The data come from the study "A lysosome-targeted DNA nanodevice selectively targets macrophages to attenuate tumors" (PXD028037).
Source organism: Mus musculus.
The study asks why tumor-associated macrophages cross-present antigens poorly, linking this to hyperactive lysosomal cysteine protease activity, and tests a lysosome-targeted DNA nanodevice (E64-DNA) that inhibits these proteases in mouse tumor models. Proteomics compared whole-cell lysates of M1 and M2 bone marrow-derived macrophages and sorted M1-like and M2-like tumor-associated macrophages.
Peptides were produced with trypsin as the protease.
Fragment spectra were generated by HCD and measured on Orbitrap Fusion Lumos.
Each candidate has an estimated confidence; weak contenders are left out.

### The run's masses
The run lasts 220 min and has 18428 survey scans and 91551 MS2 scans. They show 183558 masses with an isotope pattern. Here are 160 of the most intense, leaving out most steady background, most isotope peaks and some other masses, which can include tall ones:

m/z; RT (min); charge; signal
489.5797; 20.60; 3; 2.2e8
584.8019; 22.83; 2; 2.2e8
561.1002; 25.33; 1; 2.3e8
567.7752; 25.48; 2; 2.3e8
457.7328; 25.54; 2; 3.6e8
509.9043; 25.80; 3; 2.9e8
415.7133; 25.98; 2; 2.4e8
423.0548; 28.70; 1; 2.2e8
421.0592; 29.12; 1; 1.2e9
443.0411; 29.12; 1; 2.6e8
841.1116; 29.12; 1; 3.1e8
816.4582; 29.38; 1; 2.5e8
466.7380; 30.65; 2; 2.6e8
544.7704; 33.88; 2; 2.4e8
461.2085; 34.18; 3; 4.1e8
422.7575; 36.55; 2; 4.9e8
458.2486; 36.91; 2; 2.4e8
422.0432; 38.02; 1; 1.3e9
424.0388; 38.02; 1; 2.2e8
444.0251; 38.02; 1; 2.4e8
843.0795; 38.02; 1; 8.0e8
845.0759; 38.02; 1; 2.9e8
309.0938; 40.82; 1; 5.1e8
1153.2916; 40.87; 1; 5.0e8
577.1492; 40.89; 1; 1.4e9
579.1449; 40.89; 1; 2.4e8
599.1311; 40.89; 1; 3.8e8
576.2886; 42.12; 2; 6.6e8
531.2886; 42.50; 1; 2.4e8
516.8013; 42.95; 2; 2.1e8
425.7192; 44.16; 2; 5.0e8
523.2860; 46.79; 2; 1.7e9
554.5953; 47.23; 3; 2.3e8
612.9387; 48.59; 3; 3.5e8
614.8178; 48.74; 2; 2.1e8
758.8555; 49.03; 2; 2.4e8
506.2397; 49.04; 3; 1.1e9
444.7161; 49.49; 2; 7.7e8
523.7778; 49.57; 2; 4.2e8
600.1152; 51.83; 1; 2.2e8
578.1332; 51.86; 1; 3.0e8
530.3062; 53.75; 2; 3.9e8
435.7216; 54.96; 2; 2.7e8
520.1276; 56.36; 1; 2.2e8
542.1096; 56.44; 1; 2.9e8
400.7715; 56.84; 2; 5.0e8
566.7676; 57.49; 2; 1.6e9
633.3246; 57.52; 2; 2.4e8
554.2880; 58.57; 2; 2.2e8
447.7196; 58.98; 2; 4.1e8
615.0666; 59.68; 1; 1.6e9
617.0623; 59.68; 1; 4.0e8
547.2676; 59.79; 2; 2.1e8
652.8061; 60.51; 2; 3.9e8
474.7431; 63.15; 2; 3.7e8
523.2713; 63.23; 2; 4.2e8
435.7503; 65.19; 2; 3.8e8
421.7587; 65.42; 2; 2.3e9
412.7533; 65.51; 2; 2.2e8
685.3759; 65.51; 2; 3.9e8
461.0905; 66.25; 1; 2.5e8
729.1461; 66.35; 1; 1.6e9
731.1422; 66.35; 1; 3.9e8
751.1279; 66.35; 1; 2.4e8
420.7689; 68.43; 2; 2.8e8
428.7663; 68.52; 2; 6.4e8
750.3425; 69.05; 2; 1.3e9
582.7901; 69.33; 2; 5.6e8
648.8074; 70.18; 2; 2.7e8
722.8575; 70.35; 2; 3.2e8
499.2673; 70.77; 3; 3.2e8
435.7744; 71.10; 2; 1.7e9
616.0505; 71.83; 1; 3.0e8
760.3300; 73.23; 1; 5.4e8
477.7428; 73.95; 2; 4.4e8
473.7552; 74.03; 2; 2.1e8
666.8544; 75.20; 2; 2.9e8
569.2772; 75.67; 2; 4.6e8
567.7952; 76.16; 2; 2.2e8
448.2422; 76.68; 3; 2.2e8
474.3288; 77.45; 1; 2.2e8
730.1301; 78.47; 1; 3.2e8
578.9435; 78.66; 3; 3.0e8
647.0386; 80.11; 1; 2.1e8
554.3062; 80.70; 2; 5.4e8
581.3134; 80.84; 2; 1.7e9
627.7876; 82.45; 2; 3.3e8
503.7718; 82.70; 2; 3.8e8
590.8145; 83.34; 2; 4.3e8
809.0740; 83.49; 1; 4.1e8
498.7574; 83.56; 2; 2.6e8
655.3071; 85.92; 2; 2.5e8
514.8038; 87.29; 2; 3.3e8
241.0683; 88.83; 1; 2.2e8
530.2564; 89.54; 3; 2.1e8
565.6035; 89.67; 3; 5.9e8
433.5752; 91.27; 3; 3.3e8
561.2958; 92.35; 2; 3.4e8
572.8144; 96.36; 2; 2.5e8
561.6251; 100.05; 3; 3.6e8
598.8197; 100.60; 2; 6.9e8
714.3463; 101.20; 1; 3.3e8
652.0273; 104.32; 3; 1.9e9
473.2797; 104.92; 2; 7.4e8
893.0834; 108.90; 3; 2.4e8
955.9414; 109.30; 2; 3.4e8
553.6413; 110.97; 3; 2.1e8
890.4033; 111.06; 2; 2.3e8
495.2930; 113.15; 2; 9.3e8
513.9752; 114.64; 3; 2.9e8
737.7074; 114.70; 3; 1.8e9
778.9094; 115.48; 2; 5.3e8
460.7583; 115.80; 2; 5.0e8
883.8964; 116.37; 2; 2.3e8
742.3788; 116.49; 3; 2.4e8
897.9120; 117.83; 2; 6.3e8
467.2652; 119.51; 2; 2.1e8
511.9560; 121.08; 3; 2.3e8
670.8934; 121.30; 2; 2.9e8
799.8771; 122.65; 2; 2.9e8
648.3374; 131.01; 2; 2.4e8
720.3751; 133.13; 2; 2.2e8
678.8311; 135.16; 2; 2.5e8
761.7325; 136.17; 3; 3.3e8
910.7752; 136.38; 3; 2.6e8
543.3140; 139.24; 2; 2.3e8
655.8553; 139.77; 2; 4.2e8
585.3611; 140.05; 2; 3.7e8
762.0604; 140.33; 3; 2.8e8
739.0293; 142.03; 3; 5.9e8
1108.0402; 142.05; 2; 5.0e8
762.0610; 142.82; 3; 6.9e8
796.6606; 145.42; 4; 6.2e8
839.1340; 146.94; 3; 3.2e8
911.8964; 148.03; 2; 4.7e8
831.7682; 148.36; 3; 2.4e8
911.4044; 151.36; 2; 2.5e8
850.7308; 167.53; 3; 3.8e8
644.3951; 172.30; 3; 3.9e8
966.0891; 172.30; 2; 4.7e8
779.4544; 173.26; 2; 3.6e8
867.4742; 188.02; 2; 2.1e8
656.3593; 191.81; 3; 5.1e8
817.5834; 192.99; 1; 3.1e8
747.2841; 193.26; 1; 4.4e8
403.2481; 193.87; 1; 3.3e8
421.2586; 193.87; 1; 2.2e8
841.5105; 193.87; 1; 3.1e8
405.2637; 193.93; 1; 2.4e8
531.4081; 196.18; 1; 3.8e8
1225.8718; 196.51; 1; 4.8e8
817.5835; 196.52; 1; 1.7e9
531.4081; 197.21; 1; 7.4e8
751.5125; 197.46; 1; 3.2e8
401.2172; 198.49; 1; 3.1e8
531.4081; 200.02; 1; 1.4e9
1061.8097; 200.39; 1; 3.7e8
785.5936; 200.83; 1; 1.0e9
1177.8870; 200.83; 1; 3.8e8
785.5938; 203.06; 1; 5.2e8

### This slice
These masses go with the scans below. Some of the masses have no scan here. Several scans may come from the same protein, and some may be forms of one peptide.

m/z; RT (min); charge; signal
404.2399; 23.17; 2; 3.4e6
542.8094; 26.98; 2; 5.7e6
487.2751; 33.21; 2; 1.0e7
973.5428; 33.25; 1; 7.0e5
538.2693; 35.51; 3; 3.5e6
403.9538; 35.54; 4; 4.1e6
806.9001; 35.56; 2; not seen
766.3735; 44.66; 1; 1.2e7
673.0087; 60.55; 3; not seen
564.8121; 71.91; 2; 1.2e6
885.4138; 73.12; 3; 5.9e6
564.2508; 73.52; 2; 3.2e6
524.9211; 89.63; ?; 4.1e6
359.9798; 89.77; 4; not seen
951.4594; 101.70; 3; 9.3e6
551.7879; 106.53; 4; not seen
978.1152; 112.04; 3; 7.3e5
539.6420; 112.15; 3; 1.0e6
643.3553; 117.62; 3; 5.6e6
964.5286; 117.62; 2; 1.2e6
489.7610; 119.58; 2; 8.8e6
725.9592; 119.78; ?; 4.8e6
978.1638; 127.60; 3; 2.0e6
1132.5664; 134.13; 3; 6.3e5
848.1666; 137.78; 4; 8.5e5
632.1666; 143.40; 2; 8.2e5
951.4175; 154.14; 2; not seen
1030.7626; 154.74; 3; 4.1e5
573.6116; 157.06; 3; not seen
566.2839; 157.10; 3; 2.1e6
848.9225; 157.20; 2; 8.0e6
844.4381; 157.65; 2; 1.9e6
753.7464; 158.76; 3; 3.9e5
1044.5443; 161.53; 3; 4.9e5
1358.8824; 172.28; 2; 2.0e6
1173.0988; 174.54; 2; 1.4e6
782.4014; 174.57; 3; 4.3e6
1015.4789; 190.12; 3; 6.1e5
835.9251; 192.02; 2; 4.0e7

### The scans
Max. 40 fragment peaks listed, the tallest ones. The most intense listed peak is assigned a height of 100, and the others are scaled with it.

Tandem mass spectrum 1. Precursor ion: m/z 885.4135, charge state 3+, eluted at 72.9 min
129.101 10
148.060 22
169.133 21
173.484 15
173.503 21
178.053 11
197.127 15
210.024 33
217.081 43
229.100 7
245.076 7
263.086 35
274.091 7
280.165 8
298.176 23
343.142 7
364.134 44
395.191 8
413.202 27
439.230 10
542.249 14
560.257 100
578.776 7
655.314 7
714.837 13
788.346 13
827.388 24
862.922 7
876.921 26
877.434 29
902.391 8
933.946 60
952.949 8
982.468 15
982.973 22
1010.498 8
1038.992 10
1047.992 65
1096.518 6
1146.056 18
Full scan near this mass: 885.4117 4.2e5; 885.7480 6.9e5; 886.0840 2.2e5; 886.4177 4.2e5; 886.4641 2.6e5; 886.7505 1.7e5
Top candidate: KKPSEGEEEAASAGGPQVNPMPVTDE 90%
Assigned peaks:
* 129.101 = b_2++
* 148.060 = y_1
* 169.133 = internal-PV-CO
* 197.127 = internal-PV
* 217.081 = internal-SE
* 229.100 = internal-PM
* 245.076 = y_2-H2O
* 263.086 = y_2
* 280.165 = internal-PVT-H2O
* 298.176 = internal-PVT
* 343.142 = internal-NPM
* 364.134 = y_3
* 413.202 = internal-PVTD
* 439.230 = internal-PQVN
* 542.249 = y_5-H2O
* 560.257 = y_5
* 578.776 = b_11++
* 714.837 = b_15++
* 788.346 = y_7
* 827.388 = b_17++
* 876.921 = b_18++
* 902.391 = y_8
* 933.946 = b_19++
* 982.468 = b_20++
* 982.973 = b_20++ isotope
* 1038.992 = b_21-H2O++
* 1047.992 = b_21++
* 1096.518 = b_22++
* 1146.056 = b_23++

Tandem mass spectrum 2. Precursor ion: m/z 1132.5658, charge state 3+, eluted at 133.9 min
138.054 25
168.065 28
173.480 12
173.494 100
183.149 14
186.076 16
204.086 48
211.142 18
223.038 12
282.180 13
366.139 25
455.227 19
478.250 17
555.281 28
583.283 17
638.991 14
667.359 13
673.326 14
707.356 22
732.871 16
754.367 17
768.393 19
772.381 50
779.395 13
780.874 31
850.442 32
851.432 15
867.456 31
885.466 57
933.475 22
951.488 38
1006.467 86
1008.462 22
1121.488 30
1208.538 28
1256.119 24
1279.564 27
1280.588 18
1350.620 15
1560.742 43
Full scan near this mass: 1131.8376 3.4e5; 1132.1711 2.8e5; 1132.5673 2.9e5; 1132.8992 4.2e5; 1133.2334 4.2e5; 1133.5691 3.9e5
Top candidate: VSLGDTAQIPSALQGPQATPLAASDPSDSAATTEK 90%
Assigned peaks:
* 183.149 = internal-IP-CO
* 211.142 = internal-IP
* 282.180 = b_3-H2O
* 478.250 = y_4
* 555.281 = b_6-H2O
* 707.356 = y_7
* 754.367 = b_8-H2O
* 772.381 = b_8
* 780.874 = y_16++
* 867.456 = b_9-H2O
* 885.466 = b_9
* 1006.467 = y_10
* 1121.488 = y_11
* 1208.538 = y_12
* 1256.119 = y_26++
* 1279.564 = y_13
* 1350.620 = y_14
* 1560.742 = y_16

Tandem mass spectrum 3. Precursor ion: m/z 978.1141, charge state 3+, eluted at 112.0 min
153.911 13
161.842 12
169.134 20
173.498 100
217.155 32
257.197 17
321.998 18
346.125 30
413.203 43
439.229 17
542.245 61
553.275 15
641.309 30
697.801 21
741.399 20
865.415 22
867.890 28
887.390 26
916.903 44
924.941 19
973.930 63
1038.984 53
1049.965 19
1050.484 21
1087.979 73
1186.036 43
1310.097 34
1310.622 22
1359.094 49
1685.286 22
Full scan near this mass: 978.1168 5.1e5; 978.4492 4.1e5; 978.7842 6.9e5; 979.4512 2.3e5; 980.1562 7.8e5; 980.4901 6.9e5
Top candidate: KKPS[Phospho]EGEEEAASAGGPQVNPMPVTDEVV 40% or KKPSEGEEEAAS[Phospho]AGGPQVNPMPVTDEVV 40%
Assigned peaks for the first candidate:
* 217.155 = y_2
* 257.197 = b_2
* 346.125 = internal-TDE
* 413.203 = internal-PVTD
* 439.229 = internal-PQVN
* 542.245 = internal-PVTDE
* 697.801 = b_13++
* 916.903 = b_18++
* 924.941 = b_19-H3PO4++
* 973.930 = b_19++
* 1038.984 = b_21-H3PO4++
* 1087.979 = b_21++
* 1186.036 = b_23++
* 1310.622 = y_12-NH3

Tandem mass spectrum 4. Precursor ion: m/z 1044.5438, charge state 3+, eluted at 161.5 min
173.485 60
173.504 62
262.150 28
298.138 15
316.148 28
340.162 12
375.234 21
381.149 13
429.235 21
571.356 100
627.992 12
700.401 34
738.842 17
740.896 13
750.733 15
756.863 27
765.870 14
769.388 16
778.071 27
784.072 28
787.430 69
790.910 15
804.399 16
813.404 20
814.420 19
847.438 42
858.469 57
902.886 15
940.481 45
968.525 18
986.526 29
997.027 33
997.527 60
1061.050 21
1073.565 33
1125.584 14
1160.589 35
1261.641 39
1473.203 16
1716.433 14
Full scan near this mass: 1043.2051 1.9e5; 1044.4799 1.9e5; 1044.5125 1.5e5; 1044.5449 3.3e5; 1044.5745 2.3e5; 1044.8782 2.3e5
Top candidate: DSLLSTSSLVSHDSTLLLTSSQASEPVLSR at M+1 90%
Assigned peaks:
* 262.150 = y_2
* 298.138 = b_3-H2O
* 316.148 = b_3
* 375.234 = y_3
* 429.235 = b_4
* 571.356 = y_5
* 700.401 = y_6
* 756.863 = b_15-H2O++
* 765.870 = b_15++
* 787.430 = y_7
* 813.404 = b_16-H2O++
* 858.469 = y_8
* 968.525 = y_9-H2O
* 986.526 = y_9
* 1073.565 = y_10
* 1160.589 = y_11
* 1261.641 = y_12

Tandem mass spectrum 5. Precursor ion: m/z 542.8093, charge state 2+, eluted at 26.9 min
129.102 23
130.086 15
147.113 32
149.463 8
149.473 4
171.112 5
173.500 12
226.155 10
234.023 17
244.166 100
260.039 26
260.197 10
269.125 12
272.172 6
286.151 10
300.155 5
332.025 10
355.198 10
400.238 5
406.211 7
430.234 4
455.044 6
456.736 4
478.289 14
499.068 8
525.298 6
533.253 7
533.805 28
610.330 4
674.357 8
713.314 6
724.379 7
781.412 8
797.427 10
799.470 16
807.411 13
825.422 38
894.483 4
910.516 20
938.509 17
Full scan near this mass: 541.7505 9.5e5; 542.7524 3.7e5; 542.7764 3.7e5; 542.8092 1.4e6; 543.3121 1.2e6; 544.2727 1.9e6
Top candidate: ERPQVGGTIK 99%
Assigned peaks:
* 129.102 = y_1-H2O
* 130.086 = y_1-NH3
* 147.113 = y_1
* 260.197 = y_2
* 269.125 = b_2-NH3
* 286.151 = b_2
* 400.238 = y_8++
* 478.289 = y_9++
* 533.805 = precursor-H2O++
* 610.330 = b_5
* 724.379 = b_7
* 797.427 = a_8
* 799.470 = y_8
* 807.411 = b_8-H2O
* 825.422 = b_8
* 910.516 = a_9
* 938.509 = b_9

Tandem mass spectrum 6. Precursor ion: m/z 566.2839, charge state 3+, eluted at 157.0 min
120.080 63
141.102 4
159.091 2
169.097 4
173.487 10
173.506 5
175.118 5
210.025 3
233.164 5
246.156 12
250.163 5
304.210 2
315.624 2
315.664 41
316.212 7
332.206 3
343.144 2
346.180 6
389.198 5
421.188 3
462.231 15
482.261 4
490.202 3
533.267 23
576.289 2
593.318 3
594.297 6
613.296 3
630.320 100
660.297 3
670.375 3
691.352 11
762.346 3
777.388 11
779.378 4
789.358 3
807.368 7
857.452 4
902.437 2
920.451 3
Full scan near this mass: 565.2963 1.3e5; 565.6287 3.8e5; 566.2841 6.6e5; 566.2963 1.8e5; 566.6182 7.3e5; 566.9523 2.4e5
Top candidate: LFC[Carbamidomethyl]SLEGLFPASEAR 99%
Assigned peaks:
* 120.080 = Imm-F
* 141.102 = internal-PA-CO
* 169.097 = internal-PA
* 175.118 = y_1
* 233.164 = a_2
* 246.156 = y_2
* 315.664 = y_6++
* 389.198 = y_7++
* 421.188 = b_3
* 462.231 = y_4
* 533.267 = y_5
* 613.296 = y_6-NH3
* 630.320 = y_6
* 777.388 = y_7
* 779.378 = a_7
* 789.358 = b_7-H2O
* 807.368 = b_7
* 902.437 = b_8-H2O
* 920.451 = b_8

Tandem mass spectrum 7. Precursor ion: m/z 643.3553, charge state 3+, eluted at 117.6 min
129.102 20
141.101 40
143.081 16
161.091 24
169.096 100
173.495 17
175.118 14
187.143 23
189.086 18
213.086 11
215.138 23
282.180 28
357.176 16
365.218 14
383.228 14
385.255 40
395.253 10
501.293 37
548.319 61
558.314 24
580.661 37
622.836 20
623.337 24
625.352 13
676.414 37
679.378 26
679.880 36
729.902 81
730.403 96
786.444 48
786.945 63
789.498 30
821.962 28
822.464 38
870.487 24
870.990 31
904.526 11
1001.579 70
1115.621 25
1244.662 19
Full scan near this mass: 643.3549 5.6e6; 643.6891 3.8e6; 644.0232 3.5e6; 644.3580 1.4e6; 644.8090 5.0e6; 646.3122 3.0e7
Top candidate: STPAITLENPDIKYPLR 99%
Assigned peaks:
* 141.101 = internal-PA-CO
* 161.091 = a_2
* 169.096 = internal-PA
* 175.118 = y_1
* 187.143 = internal-IT-CO
* 189.086 = b_2
* 213.086 = internal-PD
* 215.138 = internal-IT
* 282.180 = internal-PAI
* 357.176 = b_4
* 383.228 = internal-TPAI
* 385.255 = y_3
* 395.253 = y_6++
* 501.293 = y_8++
* 548.319 = y_4
* 558.314 = y_9++
* 580.661 = y_15+++
* 622.836 = y_10++
* 623.337 = y_10++ isotope
* 625.352 = internal-PAITLE
* 676.414 = y_5
* 679.378 = y_11++
* 679.880 = y_11++ isotope
* 729.902 = y_12++
* 730.403 = y_12++ isotope
* 786.444 = y_13++
* 786.945 = y_13++ isotope
* 789.498 = y_6
* 821.962 = y_14++
* 822.464 = y_14++ isotope
* 870.487 = y_15++
* 870.990 = y_15++ isotope
* 904.526 = y_7
* 1001.579 = y_8
* 1115.621 = y_9
* 1244.662 = y_10

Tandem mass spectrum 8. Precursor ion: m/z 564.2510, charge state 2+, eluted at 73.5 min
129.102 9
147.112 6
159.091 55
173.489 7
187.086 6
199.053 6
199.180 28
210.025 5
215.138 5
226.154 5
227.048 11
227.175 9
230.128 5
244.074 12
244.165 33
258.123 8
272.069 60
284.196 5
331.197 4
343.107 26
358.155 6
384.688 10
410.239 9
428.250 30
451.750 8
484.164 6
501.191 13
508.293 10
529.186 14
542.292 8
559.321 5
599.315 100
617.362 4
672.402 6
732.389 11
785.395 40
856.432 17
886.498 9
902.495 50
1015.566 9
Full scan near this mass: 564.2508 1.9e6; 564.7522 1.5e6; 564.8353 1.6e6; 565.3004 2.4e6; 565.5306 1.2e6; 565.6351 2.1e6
Top candidate: C[Carbamidomethyl]Q[Ammonia-loss]AWGNPSPK 90%
Assigned peaks:
* 129.102 = y_1-H2O
* 147.112 = y_1
* 159.091 = Imm-W
* 226.154 = y_2-H2O
* 230.128 = internal-AW-CO
* 244.074 = a_2
* 244.165 = y_2
* 258.123 = internal-AW
* 272.069 = b_2
* 331.197 = y_3
* 343.107 = b_3
* 384.688 = y_7-NH3++
* 410.239 = y_4-H2O
* 428.250 = y_4
* 501.191 = a_4
* 529.186 = b_4
* 542.292 = y_5
* 599.315 = y_6
* 785.395 = y_7
* 856.432 = y_8

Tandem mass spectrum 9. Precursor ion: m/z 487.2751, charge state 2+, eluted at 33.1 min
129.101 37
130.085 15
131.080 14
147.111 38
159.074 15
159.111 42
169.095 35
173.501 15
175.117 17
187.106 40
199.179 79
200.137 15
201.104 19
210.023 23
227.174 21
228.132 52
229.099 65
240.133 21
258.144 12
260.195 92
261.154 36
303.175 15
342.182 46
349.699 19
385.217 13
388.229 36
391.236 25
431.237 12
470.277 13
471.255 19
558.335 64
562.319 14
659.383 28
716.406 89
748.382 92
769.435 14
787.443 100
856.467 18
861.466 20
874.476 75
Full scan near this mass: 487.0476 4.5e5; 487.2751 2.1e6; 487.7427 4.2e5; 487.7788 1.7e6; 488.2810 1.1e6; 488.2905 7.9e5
Top candidate: VSAGTAVVNR 99%
Assigned peaks:
* 131.080 = internal-SA-CO
* 159.074 = internal-SA
* 159.111 = a_2
* 169.095 = b_2-H2O
* 175.117 = y_1
* 187.106 = b_2
* 240.133 = b_3-H2O
* 258.144 = b_3
* 349.699 = y_7-H2O++
* 385.217 = y_8-H2O++
* 388.229 = y_3
* 470.277 = y_4-NH3
* 558.335 = y_5
* 659.383 = y_6
* 716.406 = y_7
* 769.435 = y_8-H2O
* 787.443 = y_8
* 856.467 = y_9-H2O
* 874.476 = y_9

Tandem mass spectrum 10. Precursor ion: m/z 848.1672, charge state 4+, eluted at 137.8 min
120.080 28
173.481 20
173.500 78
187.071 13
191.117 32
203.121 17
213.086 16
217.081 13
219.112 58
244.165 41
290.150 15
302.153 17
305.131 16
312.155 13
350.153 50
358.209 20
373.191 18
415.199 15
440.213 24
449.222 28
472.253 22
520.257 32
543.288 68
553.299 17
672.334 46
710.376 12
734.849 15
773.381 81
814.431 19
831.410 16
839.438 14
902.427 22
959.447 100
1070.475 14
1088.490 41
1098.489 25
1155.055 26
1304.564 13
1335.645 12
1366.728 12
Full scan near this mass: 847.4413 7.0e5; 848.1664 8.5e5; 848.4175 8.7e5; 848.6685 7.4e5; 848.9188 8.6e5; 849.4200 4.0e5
Top candidate: FAMVAPDVQIEDGKGTILISSEEGETEANNPK 90%
Assigned peaks:
* 120.080 = Imm-F
* 187.071 = internal-EG
* 191.117 = a_2
* 213.086 = internal-PD
* 217.081 = internal-SE
* 219.112 = b_2
* 244.165 = y_2
* 302.153 = internal-AMV
* 312.155 = internal-PDV
* 350.153 = b_3
* 358.209 = y_3
* 373.191 = internal-AMVA
* 440.213 = internal-PDVQ
* 449.222 = b_4
* 472.253 = y_4
* 520.257 = b_5
* 543.288 = y_5
* 553.299 = internal-PDVQI
* 672.334 = y_6
* 773.381 = y_7
* 831.410 = b_8
* 902.427 = y_8
* 1070.475 = y_10-H2O
* 1088.490 = y_10
* 1304.564 = y_12

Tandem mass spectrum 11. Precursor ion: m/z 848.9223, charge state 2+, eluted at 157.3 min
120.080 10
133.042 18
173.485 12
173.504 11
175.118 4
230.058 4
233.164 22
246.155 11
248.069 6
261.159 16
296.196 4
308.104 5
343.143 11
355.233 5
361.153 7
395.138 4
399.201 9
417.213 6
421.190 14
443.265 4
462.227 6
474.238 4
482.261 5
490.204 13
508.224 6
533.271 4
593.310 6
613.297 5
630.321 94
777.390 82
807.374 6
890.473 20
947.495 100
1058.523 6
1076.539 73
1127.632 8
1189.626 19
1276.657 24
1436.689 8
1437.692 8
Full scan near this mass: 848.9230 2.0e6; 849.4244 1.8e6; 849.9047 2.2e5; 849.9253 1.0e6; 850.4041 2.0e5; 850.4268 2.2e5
Same neutral mass as scan 6, at another charge and at about the same time. Shared peaks include that scan's b_3, b_7, y_1, y_2, y_4, y_5, y_6 and y_7.
Top candidate: LFC[Carbamidomethyl]SLEGLFPASEAR 99%
Assigned peaks:
* 120.080 = Imm-F
* 133.042 = Imm-C(cam)
* 175.118 = y_1
* 230.058 = internal-C[Carbamidomethyl]S-H2O
* 233.164 = a_2
* 246.155 = y_2
* 248.069 = internal-C[Carbamidomethyl]S
* 261.159 = b_2
* 308.104 = internal-FC[Carbamidomethyl]
* 343.143 = internal-C[Carbamidomethyl]SL-H2O
* 361.153 = internal-C[Carbamidomethyl]SL
* 395.138 = internal-FC[Carbamidomethyl]S
* 421.190 = b_3
* 462.227 = y_4
* 490.204 = b_4-H2O
* 508.224 = b_4
* 533.271 = y_5
* 613.297 = y_6-NH3
* 630.321 = y_6
* 777.390 = y_7
* 807.374 = b_7
* 890.473 = y_8
* 947.495 = y_9
* 1058.523 = y_10-H2O
* 1076.539 = y_10
* 1189.626 = y_11
* 1276.657 = y_12
* 1436.689 = y_13
* 1437.692 = y_13 isotope

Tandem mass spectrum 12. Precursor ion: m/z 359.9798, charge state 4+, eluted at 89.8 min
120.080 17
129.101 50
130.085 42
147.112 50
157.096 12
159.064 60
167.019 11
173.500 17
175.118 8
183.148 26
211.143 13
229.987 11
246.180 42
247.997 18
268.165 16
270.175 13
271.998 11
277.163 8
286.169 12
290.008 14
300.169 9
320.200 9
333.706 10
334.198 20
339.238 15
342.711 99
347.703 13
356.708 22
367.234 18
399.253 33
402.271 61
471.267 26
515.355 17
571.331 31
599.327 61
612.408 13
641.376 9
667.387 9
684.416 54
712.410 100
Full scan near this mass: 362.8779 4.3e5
Top candidate: RKADGALLPIGVVK 99%
Assigned peaks:
* 129.101 = y_1-H2O
* 130.085 = y_1-NH3
* 147.112 = y_1
* 157.096 = internal-GV
* 183.148 = internal-LP-CO
* 211.143 = internal-LP
* 246.180 = y_2
* 268.165 = internal-PIG
* 300.169 = b_6++
* 347.703 = b_7-H2O++
* 356.708 = b_7++
* 367.234 = internal-PIGV
* 402.271 = y_4
* 471.267 = b_4
* 515.355 = y_5
* 571.331 = a_6
* 599.327 = b_6
* 612.408 = y_6
* 684.416 = a_7
* 712.410 = b_7

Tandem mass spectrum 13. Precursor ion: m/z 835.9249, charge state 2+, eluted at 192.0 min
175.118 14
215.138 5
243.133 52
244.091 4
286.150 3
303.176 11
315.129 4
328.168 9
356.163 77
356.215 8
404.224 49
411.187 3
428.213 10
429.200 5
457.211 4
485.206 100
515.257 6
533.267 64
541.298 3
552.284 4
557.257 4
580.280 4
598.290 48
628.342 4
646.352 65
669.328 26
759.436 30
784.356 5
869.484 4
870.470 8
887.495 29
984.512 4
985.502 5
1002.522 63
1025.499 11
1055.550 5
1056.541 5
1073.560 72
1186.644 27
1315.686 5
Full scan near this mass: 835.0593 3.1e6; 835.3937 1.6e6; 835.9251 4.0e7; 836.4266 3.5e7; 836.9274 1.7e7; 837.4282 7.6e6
Top candidate: C[Pyro-carbamidomethyl]VLELADQILETQR 70%
Assigned peaks:
* 175.118 = y_1
* 215.138 = internal-LE-CO
* 243.133 = internal-LE
* 244.091 = internal-DQ
* 286.150 = y_2-NH3
* 303.176 = y_2
* 315.129 = internal-ADQ
* 328.168 = a_3
* 356.163 = b_3
* 356.215 = internal-LEL
* 404.224 = y_3
* 428.213 = internal-LADQ
* 429.200 = internal-ELAD
* 457.211 = a_4
* 485.206 = b_4
* 515.257 = y_4-H2O
* 533.267 = y_4
* 580.280 = b_5-H2O
* 598.290 = b_5
* 628.342 = y_5-H2O
* 646.352 = y_5
* 669.328 = b_6
* 759.436 = y_6
* 784.356 = b_7
* 869.484 = y_7-H2O
* 870.470 = y_7-NH3
* 887.495 = y_7
* 984.512 = y_8-H2O
* 985.502 = y_8-NH3
* 1002.522 = y_8
* 1025.499 = b_9
* 1055.550 = y_9-H2O
* 1056.541 = y_9-NH3
* 1073.560 = y_9
* 1186.644 = y_10
* 1315.686 = y_11

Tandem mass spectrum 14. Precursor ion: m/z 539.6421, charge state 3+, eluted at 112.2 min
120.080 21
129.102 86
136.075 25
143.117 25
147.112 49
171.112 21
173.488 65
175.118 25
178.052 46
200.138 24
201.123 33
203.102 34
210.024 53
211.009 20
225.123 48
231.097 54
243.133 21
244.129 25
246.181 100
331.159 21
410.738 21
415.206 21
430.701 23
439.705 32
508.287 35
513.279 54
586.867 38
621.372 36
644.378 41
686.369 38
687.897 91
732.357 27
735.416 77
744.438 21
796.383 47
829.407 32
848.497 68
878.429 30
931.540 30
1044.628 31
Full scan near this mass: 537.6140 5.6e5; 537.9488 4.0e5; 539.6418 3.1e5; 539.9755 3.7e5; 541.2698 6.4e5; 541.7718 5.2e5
Top candidate: unknown

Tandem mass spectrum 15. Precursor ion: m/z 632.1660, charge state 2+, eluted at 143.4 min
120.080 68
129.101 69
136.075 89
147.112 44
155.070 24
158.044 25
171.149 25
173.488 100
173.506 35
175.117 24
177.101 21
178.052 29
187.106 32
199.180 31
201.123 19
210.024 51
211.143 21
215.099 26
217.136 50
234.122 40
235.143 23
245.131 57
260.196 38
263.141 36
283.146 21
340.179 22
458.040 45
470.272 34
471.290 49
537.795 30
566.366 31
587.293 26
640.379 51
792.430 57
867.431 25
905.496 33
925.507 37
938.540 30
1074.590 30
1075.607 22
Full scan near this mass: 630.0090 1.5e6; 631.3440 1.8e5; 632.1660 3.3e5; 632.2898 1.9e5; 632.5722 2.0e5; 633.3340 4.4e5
Top candidate: unknown

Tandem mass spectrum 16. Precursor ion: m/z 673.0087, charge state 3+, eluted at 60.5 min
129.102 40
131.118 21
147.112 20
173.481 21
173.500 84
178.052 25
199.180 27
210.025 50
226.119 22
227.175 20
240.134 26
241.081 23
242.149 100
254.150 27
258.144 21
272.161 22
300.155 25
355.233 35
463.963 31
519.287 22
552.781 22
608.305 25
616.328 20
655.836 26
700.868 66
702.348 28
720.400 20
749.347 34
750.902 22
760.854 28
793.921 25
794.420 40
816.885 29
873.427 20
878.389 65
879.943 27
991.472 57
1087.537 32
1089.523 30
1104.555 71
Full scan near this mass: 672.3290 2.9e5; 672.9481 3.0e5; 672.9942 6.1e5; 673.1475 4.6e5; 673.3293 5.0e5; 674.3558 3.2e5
Top candidate: GTILISSEEGETEANNPKK 60%
Assigned peaks:
* 129.102 = y_1-H2O
* 147.112 = y_1
* 254.150 = b_3-H2O
* 272.161 = b_3
* 355.233 = y_3-NH3
* 816.885 = y_15++
* 873.427 = y_16++
* 1087.537 = y_10

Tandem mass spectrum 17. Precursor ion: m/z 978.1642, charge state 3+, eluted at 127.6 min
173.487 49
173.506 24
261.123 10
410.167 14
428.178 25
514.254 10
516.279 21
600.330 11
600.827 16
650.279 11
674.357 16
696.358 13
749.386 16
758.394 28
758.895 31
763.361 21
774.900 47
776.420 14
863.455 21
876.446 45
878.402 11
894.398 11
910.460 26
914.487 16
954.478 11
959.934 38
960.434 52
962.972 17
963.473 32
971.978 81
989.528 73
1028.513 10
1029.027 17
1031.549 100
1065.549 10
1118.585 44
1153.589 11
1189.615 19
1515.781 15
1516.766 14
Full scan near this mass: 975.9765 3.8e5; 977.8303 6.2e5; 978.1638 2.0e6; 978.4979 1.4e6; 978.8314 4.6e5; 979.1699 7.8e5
Top candidate: ALEEALSIQASPSSPPAAFGSPEGVGGHLR 60%
Assigned peaks:
* 514.254 = b_5
* 696.358 = b_7-H2O
* 774.900 = y_16++
* 910.460 = y_19++
* 1065.549 = y_11
* 1153.589 = y_24++

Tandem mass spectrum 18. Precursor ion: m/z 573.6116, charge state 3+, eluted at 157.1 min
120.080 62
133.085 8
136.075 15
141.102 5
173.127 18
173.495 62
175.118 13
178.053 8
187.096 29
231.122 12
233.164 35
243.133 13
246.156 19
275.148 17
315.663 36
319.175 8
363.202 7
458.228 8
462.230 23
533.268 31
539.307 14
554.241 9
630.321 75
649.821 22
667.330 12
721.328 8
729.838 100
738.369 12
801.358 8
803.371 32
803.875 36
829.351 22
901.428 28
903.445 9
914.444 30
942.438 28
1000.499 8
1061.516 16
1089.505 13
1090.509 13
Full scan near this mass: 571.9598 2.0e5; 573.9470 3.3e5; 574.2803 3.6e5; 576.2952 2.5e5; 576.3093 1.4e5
Relative to scan 11, this peptide measures about 21.98 Da heavier. Recurring here: scan 11's y_1, y_2, y_4, y_5 and y_6. Shifted by that mass: scan 11's b_7 to 829.351.
Top candidate: LFC[Carbamidomethyl]SLEGLFPASEAR plus a sodium ion in place of a proton (+21.982 Da), site not determined 90%
Assigned peaks:
* 120.080 = Imm-F
* 175.118 = y_1
* 233.164 = a_2
* 246.156 = y_2
* 315.663 = y_6++
* 462.230 = y_4
* 533.268 = y_5
* 630.321 = y_6
* 649.821 = y_12++
* 721.328 = y_13-NH3++
* 729.838 = y_13++
* 801.358 = a_7
* 803.371 = y_14++
* 803.875 = y_14++ isotope
* 829.351 = b_7
* 914.444 = a_8
* 942.438 = b_8
* 1061.516 = a_9
* 1089.505 = b_9
* 1090.509 = b_9 isotope

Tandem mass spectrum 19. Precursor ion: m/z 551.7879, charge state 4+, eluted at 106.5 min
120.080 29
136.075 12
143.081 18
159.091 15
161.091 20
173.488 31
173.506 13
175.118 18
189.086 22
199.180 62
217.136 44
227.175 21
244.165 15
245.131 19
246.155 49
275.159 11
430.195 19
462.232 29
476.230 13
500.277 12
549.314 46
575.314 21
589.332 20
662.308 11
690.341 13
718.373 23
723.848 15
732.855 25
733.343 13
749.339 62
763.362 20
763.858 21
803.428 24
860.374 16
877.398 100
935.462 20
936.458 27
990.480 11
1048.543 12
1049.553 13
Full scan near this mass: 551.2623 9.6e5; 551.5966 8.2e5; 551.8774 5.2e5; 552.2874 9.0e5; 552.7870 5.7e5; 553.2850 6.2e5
Top candidate: MLINQHTLLFGGDTNPAHPK 60%
Assigned peaks:
* 120.080 = Imm-F
* 217.136 = a_2
* 244.165 = y_2
* 245.131 = b_2
* 275.159 = y_5++
* 549.314 = y_5
* 936.458 = y_9

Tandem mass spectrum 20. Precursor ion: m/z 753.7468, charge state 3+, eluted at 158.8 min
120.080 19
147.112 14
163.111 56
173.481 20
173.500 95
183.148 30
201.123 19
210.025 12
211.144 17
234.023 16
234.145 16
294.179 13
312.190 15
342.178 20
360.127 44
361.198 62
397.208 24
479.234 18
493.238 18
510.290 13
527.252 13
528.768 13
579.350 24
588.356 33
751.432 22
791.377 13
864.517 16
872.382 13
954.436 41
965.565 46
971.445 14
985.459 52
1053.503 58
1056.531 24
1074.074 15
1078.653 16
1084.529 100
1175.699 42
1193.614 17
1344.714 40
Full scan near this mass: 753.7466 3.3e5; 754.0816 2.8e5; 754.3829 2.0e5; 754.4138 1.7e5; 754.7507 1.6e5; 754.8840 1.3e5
Top candidate: LGIDDDREAVPLTLQIIYSK 99%
Assigned peaks:
* 147.112 = y_1
* 234.145 = y_2
* 312.190 = y_5++
* 397.208 = y_3
* 493.238 = b_9++
* 510.290 = y_4
* 579.350 = y_10-H2O++
* 588.356 = y_10++
* 751.432 = y_6
* 864.517 = y_7
* 965.565 = y_8
* 985.459 = b_9
* 1056.531 = a_10
* 1078.653 = y_9
* 1084.529 = b_10
* 1175.699 = y_10

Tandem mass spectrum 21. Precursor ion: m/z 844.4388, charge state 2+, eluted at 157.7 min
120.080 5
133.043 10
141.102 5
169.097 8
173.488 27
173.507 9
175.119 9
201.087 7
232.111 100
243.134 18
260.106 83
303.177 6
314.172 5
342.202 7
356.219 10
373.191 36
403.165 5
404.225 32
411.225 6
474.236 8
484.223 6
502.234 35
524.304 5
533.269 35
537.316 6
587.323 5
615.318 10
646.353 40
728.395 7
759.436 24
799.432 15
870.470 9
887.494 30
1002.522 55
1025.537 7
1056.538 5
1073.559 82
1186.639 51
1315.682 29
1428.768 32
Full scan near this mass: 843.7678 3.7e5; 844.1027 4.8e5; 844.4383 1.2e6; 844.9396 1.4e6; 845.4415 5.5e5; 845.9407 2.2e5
Top candidate: C[Carbamidomethyl]VLELADQILETQR 99%
Assigned peaks:
* 133.043 = a_1
* 175.119 = y_1
* 232.111 = a_2
* 243.134 = internal-LE
* 260.106 = b_2
* 303.177 = y_2
* 314.172 = internal-ELA
* 342.202 = internal-VLE
* 356.219 = internal-LEL
* 373.191 = b_3
* 404.225 = y_3
* 474.236 = a_4
* 484.223 = b_4-H2O
* 502.234 = b_4
* 533.269 = y_4
* 587.323 = a_5
* 615.318 = b_5
* 646.353 = y_5
* 759.436 = y_6
* 870.470 = y_7-NH3
* 887.494 = y_7
* 1002.522 = y_8
* 1056.538 = y_9-NH3
* 1073.559 = y_9
* 1186.639 = y_10
* 1315.682 = y_11
* 1428.768 = y_12

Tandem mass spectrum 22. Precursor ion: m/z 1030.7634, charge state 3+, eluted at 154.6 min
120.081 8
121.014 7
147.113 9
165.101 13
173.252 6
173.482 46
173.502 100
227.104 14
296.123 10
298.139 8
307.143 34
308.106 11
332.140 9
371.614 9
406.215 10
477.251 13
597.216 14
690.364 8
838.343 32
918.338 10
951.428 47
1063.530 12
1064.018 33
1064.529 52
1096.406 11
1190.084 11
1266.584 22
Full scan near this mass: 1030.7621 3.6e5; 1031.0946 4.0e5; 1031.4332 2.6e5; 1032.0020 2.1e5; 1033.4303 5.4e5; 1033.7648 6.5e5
Top candidate: FC[Carbamidomethyl]PGSQC[Carbamidomethyl]C[Carbamidomethyl]VEDGPESIDSIIDMDAVC[Carbamidomethyl]K at M+1 90%
Assigned peaks:
* 120.081 = Imm-F
* 147.113 = y_1
* 227.104 = internal-PE
* 307.143 = y_2
* 308.106 = b_2
* 406.215 = y_3
* 477.251 = y_4
* 838.343 = y_7
* 951.428 = y_8
* 1064.529 = y_9
* 1096.406 = b_9
* 1266.584 = y_11

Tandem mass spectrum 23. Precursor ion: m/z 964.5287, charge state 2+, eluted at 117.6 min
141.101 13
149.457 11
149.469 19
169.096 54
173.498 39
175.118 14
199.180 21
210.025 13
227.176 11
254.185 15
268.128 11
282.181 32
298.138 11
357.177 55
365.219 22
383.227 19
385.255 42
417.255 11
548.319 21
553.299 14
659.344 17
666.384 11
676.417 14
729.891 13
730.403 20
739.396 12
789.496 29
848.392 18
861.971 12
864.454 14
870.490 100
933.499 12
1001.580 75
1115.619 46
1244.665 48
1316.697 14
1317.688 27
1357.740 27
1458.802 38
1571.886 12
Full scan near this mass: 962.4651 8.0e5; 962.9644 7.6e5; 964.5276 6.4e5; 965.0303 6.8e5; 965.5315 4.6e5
Same neutral mass as scan 7, in a different charge state and at about the same time. The peaks in common include that scan's y_4, y_5, y_6, y_8, y_9, y_10, y_12++ and y_15++.
Top candidate: STPAITLENPDIKYPLR 99%
Assigned peaks:
* 141.101 = internal-PA-CO
* 169.096 = internal-PA
* 175.118 = y_1
* 268.128 = b_3-H2O
* 282.181 = internal-PAI
* 357.177 = b_4
* 383.227 = internal-TPAI
* 385.255 = y_3
* 548.319 = y_4
* 553.299 = b_6-H2O
* 666.384 = b_7-H2O
* 676.417 = y_5
* 729.891 = y_12++
* 789.496 = y_6
* 861.971 = y_15-NH3++
* 870.490 = y_15++
* 1001.580 = y_8
* 1115.619 = y_9
* 1244.665 = y_10
* 1357.740 = y_11
* 1458.802 = y_12
* 1571.886 = y_13

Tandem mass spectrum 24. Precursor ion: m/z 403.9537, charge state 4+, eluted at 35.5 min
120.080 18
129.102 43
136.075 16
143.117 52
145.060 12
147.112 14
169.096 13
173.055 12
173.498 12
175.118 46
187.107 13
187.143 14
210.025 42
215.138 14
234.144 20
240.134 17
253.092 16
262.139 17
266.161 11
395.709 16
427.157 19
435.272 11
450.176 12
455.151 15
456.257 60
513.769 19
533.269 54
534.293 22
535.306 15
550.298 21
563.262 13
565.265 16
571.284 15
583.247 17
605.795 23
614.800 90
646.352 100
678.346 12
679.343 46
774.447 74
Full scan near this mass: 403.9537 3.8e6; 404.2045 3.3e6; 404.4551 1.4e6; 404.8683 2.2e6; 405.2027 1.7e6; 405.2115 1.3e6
Top candidate: VDGLSDDHKIETQR 99%
Assigned peaks:
* 145.060 = internal-DG-CO
* 173.055 = internal-DG
* 175.118 = y_1
* 187.107 = a_2
* 253.092 = internal-DH
* 266.161 = internal-HK
* 455.151 = internal-SDDH
* 456.257 = y_7++
* 513.769 = y_8++
* 533.269 = y_4
* 571.284 = y_9++
* 605.795 = y_10-H2O++
* 614.800 = y_10++
* 646.352 = y_5
* 774.447 = y_6

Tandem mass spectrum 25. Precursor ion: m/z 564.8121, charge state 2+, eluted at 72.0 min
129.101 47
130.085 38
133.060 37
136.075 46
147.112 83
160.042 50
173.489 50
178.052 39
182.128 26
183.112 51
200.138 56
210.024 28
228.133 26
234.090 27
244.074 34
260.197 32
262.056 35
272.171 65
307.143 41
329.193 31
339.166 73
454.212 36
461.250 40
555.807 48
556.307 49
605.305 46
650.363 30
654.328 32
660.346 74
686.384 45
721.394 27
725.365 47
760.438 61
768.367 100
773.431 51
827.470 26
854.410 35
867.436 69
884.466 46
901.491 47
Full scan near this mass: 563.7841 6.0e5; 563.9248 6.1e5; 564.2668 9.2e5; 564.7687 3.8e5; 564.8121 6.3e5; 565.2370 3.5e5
Top candidate: QVQLAQWQK 99%
Assigned peaks:
* 129.101 = y_1-H2O
* 130.085 = y_1-NH3
* 147.112 = y_1
* 200.138 = a_2
* 228.133 = b_2
* 339.166 = b_3-NH3
* 461.250 = y_3
* 555.807 = precursor-H2O++
* 556.307 = precursor-H2O++ isotope
* 650.363 = b_6-H2O
* 660.346 = y_5
* 773.431 = y_6
* 884.466 = y_7-NH3
* 901.491 = y_7

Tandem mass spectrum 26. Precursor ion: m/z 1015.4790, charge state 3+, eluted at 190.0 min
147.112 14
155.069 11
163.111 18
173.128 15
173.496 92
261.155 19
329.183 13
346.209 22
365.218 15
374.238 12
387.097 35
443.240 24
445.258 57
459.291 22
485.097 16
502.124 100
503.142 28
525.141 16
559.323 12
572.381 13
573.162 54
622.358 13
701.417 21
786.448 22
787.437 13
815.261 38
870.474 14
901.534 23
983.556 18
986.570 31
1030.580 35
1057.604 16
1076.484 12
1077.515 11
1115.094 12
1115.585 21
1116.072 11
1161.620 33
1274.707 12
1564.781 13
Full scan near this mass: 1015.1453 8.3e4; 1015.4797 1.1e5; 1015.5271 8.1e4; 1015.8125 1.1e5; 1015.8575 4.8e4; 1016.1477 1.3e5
Top candidate: unassigned

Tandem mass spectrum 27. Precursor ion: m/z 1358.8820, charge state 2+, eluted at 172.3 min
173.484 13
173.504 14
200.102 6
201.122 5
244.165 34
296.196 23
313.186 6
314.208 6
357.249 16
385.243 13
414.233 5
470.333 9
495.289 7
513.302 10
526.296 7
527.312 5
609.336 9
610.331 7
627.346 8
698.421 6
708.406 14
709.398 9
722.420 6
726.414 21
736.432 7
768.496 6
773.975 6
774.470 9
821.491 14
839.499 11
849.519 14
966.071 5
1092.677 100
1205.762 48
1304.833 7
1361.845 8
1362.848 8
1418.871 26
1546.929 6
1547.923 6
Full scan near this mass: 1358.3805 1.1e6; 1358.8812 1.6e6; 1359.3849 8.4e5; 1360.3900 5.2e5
Top candidate: not identified

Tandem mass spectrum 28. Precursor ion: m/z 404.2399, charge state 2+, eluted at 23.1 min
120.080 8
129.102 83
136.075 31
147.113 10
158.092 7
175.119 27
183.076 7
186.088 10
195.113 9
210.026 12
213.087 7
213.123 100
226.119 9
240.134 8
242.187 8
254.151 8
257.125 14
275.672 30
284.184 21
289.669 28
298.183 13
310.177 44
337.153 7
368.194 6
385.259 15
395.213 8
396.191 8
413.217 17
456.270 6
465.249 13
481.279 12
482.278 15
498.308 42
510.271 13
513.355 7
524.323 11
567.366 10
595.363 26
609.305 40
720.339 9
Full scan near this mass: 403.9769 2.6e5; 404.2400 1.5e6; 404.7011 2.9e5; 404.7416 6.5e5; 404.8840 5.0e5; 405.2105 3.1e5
Top candidate: LKGQAPPP 85%
Assigned peaks:
* 195.113 = y_2-H2O
* 213.123 = y_2
* 242.187 = b_2
* 257.125 = internal-GQA
* 289.669 = b_6-NH3++
* 298.183 = b_6++
* 310.177 = y_3
* 481.279 = b_5-NH3
* 498.308 = b_5
* 567.366 = a_6
* 595.363 = b_6

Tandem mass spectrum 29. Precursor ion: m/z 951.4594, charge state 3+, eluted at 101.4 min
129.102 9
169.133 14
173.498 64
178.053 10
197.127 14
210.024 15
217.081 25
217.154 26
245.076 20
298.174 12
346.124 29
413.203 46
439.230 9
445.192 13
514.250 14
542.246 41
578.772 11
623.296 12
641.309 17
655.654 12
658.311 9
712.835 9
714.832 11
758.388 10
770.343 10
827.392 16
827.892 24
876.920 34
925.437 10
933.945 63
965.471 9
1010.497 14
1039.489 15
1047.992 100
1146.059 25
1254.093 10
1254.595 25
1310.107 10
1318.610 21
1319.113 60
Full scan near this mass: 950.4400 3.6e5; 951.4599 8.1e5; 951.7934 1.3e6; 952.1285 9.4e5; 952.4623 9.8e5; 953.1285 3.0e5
Compared with scan 1, the neutral mass is about 198.14 Da heavier. The peaks in common include scan 1's b_2++, b_11++, b_15++, b_17++, b_18++, b_19++, b_21++ and b_23++. Shifted by that mass: that scan's y_5 to 758.388 (y_7 here).
Top candidate: KKPSEGEEEAASAGGPQVNPMPVTDEVV 90%
Assigned peaks:
* 129.102 = b_2++
* 169.133 = internal-PV-CO
* 197.127 = internal-PV
* 217.081 = internal-SE
* 217.154 = y_2
* 245.076 = internal-DE
* 298.174 = internal-PVT
* 346.124 = internal-TDE
* 413.203 = internal-PVTD
* 439.230 = internal-PQVN
* 445.192 = internal-VTDE
* 542.246 = internal-PVTDE
* 578.772 = b_11++
* 641.309 = internal-PVTDEV
* 714.832 = b_15++
* 758.388 = y_7
* 827.392 = b_17++
* 827.892 = b_17++ isotope
* 876.920 = b_18++
* 925.437 = b_19-NH3++
* 933.945 = b_19++
* 1039.489 = b_21-NH3++
* 1047.992 = b_21++
* 1146.059 = b_23++
* 1254.093 = b_25++
* 1254.595 = b_25++ isotope
* 1310.107 = b_26-NH3++
* 1318.610 = b_26++
* 1319.113 = b_26++ isotope

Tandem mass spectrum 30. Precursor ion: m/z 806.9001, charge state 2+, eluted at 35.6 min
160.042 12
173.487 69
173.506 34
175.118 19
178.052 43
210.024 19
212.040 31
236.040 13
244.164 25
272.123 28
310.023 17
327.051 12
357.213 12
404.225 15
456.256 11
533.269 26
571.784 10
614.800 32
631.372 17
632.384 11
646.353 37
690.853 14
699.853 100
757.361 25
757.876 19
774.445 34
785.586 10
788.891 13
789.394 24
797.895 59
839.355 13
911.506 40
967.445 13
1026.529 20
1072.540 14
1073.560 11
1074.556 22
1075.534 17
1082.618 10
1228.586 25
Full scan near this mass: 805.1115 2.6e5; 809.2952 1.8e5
Same neutral mass as scan 24, in a different charge state and at about the same time. The peaks in common include that scan's y_1, y_4, y_5, y_6, y_7++ and y_10++.
Top candidate: VDGLSDDHKIETQR 99%
Assigned peaks:
* 175.118 = y_1
* 272.123 = b_3
* 404.225 = y_3
* 456.256 = y_7++
* 533.269 = y_4
* 614.800 = y_10++
* 646.353 = y_5
* 690.853 = y_12-H2O++
* 699.853 = y_12++
* 757.361 = y_13++
* 774.445 = y_6
* 797.895 = precursor-H2O++
* 839.355 = b_8
* 911.506 = y_7
* 967.445 = b_9
* 1026.529 = y_8
* 1228.586 = y_10

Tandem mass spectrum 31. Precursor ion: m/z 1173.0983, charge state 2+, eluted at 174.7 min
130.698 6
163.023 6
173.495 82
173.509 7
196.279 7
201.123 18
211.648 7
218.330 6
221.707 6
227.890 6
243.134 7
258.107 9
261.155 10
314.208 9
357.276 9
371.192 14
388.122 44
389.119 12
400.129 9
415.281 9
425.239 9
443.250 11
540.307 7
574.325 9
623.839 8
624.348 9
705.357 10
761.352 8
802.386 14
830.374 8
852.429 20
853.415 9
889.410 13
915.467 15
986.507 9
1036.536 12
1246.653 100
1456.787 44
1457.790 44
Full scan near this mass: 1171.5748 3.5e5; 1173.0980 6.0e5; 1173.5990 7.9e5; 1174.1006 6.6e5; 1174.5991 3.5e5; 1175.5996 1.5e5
Top candidate: SLIEQC[Carbamidomethyl]SAPLPPSIFMELANK 90%
Assigned peaks:
* 201.123 = b_2
* 243.134 = internal-IE
* 258.107 = internal-EQ
* 261.155 = y_2
* 314.208 = b_3
* 371.192 = internal-IEQ
* 425.239 = b_4-H2O
* 443.250 = b_4
* 574.325 = y_5
* 705.357 = y_6
* 852.429 = y_7
* 889.410 = b_8
* 1246.653 = y_11
* 1456.787 = y_13
* 1457.790 = y_13 isotope

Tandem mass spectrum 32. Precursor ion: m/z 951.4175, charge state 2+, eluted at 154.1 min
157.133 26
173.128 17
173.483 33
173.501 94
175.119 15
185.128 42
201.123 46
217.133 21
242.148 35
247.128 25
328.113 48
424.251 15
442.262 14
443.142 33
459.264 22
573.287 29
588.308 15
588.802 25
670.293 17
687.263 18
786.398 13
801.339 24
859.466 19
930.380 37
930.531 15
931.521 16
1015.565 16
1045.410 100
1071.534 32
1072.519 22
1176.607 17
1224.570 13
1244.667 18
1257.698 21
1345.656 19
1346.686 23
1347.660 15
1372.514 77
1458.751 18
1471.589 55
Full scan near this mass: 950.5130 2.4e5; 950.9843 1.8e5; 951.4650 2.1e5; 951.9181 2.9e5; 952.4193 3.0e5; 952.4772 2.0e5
Top candidate: C[Pyro-carbamidomethyl]RLEQMEDPDDVIALD 35%
Assigned peaks:
* 247.128 = y_2
* 328.113 = internal-DPD
* 443.142 = internal-DPDD
* 670.293 = b_5
* 801.339 = b_6
* 930.380 = b_7
* 1045.410 = b_8
* 1372.514 = b_11
* 1471.589 = b_12

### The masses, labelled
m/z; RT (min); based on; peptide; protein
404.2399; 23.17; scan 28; LKGQAPPP; Icam1
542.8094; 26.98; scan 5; ERPQVGGTIK; Cyba
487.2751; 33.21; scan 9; VSAGTAVVNR; Psmb9
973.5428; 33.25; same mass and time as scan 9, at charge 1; VSAGTAVVNR; Psmb9
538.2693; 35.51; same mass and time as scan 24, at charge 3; VDGLSDDHKIETQR; Rragc (or a close relative)
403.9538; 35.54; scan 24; VDGLSDDHKIETQR; Rragc (or a close relative)
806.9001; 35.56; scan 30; VDGLSDDHKIETQR; Rragc (or a close relative)
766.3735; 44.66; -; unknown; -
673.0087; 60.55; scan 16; GTILISSEEGETEANNPKK (uncertain); Uba2, if the peptide is right
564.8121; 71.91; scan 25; QVQLAQWQK; Coa3
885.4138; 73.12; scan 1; KKPSEGEEEAASAGGPQVNPMPVTDE; Cyba
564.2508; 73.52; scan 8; C[Carbamidomethyl]Q[Ammonia-loss]AWGNPSPK; Icam1
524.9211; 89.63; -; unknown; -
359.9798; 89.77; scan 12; RKADGALLPIGVVK; Icam1
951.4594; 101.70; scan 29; KKPSEGEEEAASAGGPQVNPMPVTDEVV; Cyba
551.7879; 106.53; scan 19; MLINQHTLLFGGDTNPAHPK (uncertain); Pdk3, if the peptide is right
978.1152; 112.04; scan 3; KKPS[Phospho]EGEEEAASAGGPQVNPMPVTDEVV (only a guess); Cyba, if the peptide is right
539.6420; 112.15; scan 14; unknown; -
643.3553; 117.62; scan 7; STPAITLENPDIKYPLR; Cyb5r3
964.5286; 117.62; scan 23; STPAITLENPDIKYPLR; Cyb5r3
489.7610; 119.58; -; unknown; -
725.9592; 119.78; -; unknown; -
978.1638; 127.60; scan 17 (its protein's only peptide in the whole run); ALEEALSIQASPSSPPAAFGSPEGVGGHLR (uncertain); Tnip1, if the peptide is right (rests on one peptide)
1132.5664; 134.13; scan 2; VSLGDTAQIPSALQGPQATPLAASDPSDSAATTEK; Pym1
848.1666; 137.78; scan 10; FAMVAPDVQIEDGKGTILISSEEGETEANNPK; Uba2
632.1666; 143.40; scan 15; unknown; -
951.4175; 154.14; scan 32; C[Pyro-carbamidomethyl]RLEQMEDPDDVIALD (only a guess); Uba2, if the peptide is right
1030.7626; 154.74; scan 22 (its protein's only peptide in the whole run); FC[Carbamidomethyl]PGSQC[Carbamidomethyl]C[Carbamidomethyl]VEDGPESIDSIIDMDAVC[Carbamidomethyl]K at M+1; Pgpep1 (rests on one peptide)
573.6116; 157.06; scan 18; LFC[Carbamidomethyl]SLEGLFPASEAR with a sodium ion in place of a proton (+21.982 Da); the site is not settled; Icam1
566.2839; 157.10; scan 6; LFC[Carbamidomethyl]SLEGLFPASEAR; Icam1
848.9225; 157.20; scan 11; LFC[Carbamidomethyl]SLEGLFPASEAR; Icam1
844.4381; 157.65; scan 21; C[Carbamidomethyl]VLELADQILETQR; Icam1
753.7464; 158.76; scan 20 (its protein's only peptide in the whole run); LGIDDDREAVPLTLQIIYSK; Pik3r5 (rests on one peptide)
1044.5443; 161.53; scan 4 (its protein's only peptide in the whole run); DSLLSTSSLVSHDSTLLLTSSQASEPVLSR at M+1; Pik3r5 (rests on one peptide)
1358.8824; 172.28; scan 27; unknown; -
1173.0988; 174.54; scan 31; SLIEQC[Carbamidomethyl]SAPLPPSIFMELANK; Fdps
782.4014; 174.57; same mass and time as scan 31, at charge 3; SLIEQC[Carbamidomethyl]SAPLPPSIFMELANK; Fdps
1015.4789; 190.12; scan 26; unknown; -
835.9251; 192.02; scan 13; C[Pyro-carbamidomethyl]VLELADQILETQR (uncertain); Icam1, if the peptide is right

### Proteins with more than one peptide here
- Scans 1, 5 and 29: 3 peptides of Cytochrome b-245 light chain (Cyba, Q61462). These scans cover residues 140-149 and 165-192 of its 192 residues. Scan 3 may belong here too.
- Scans 4 and 20: 2 peptides of Phosphoinositide 3-kinase regulatory subunit 5 (Pik3r5, Q5SW28). These scans cover residues 338-367 and 709-728 of its 871 residues.
- Scans 6, 8, 11, 12, 18, 21 and 28: 5 peptides of Intercellular adhesion molecule 1 (Icam1, P13597). These scans cover residues 237-251, 292-305, 422-431, 436-449 and 530-537 of its 537 residues. Scan 13 may belong here too.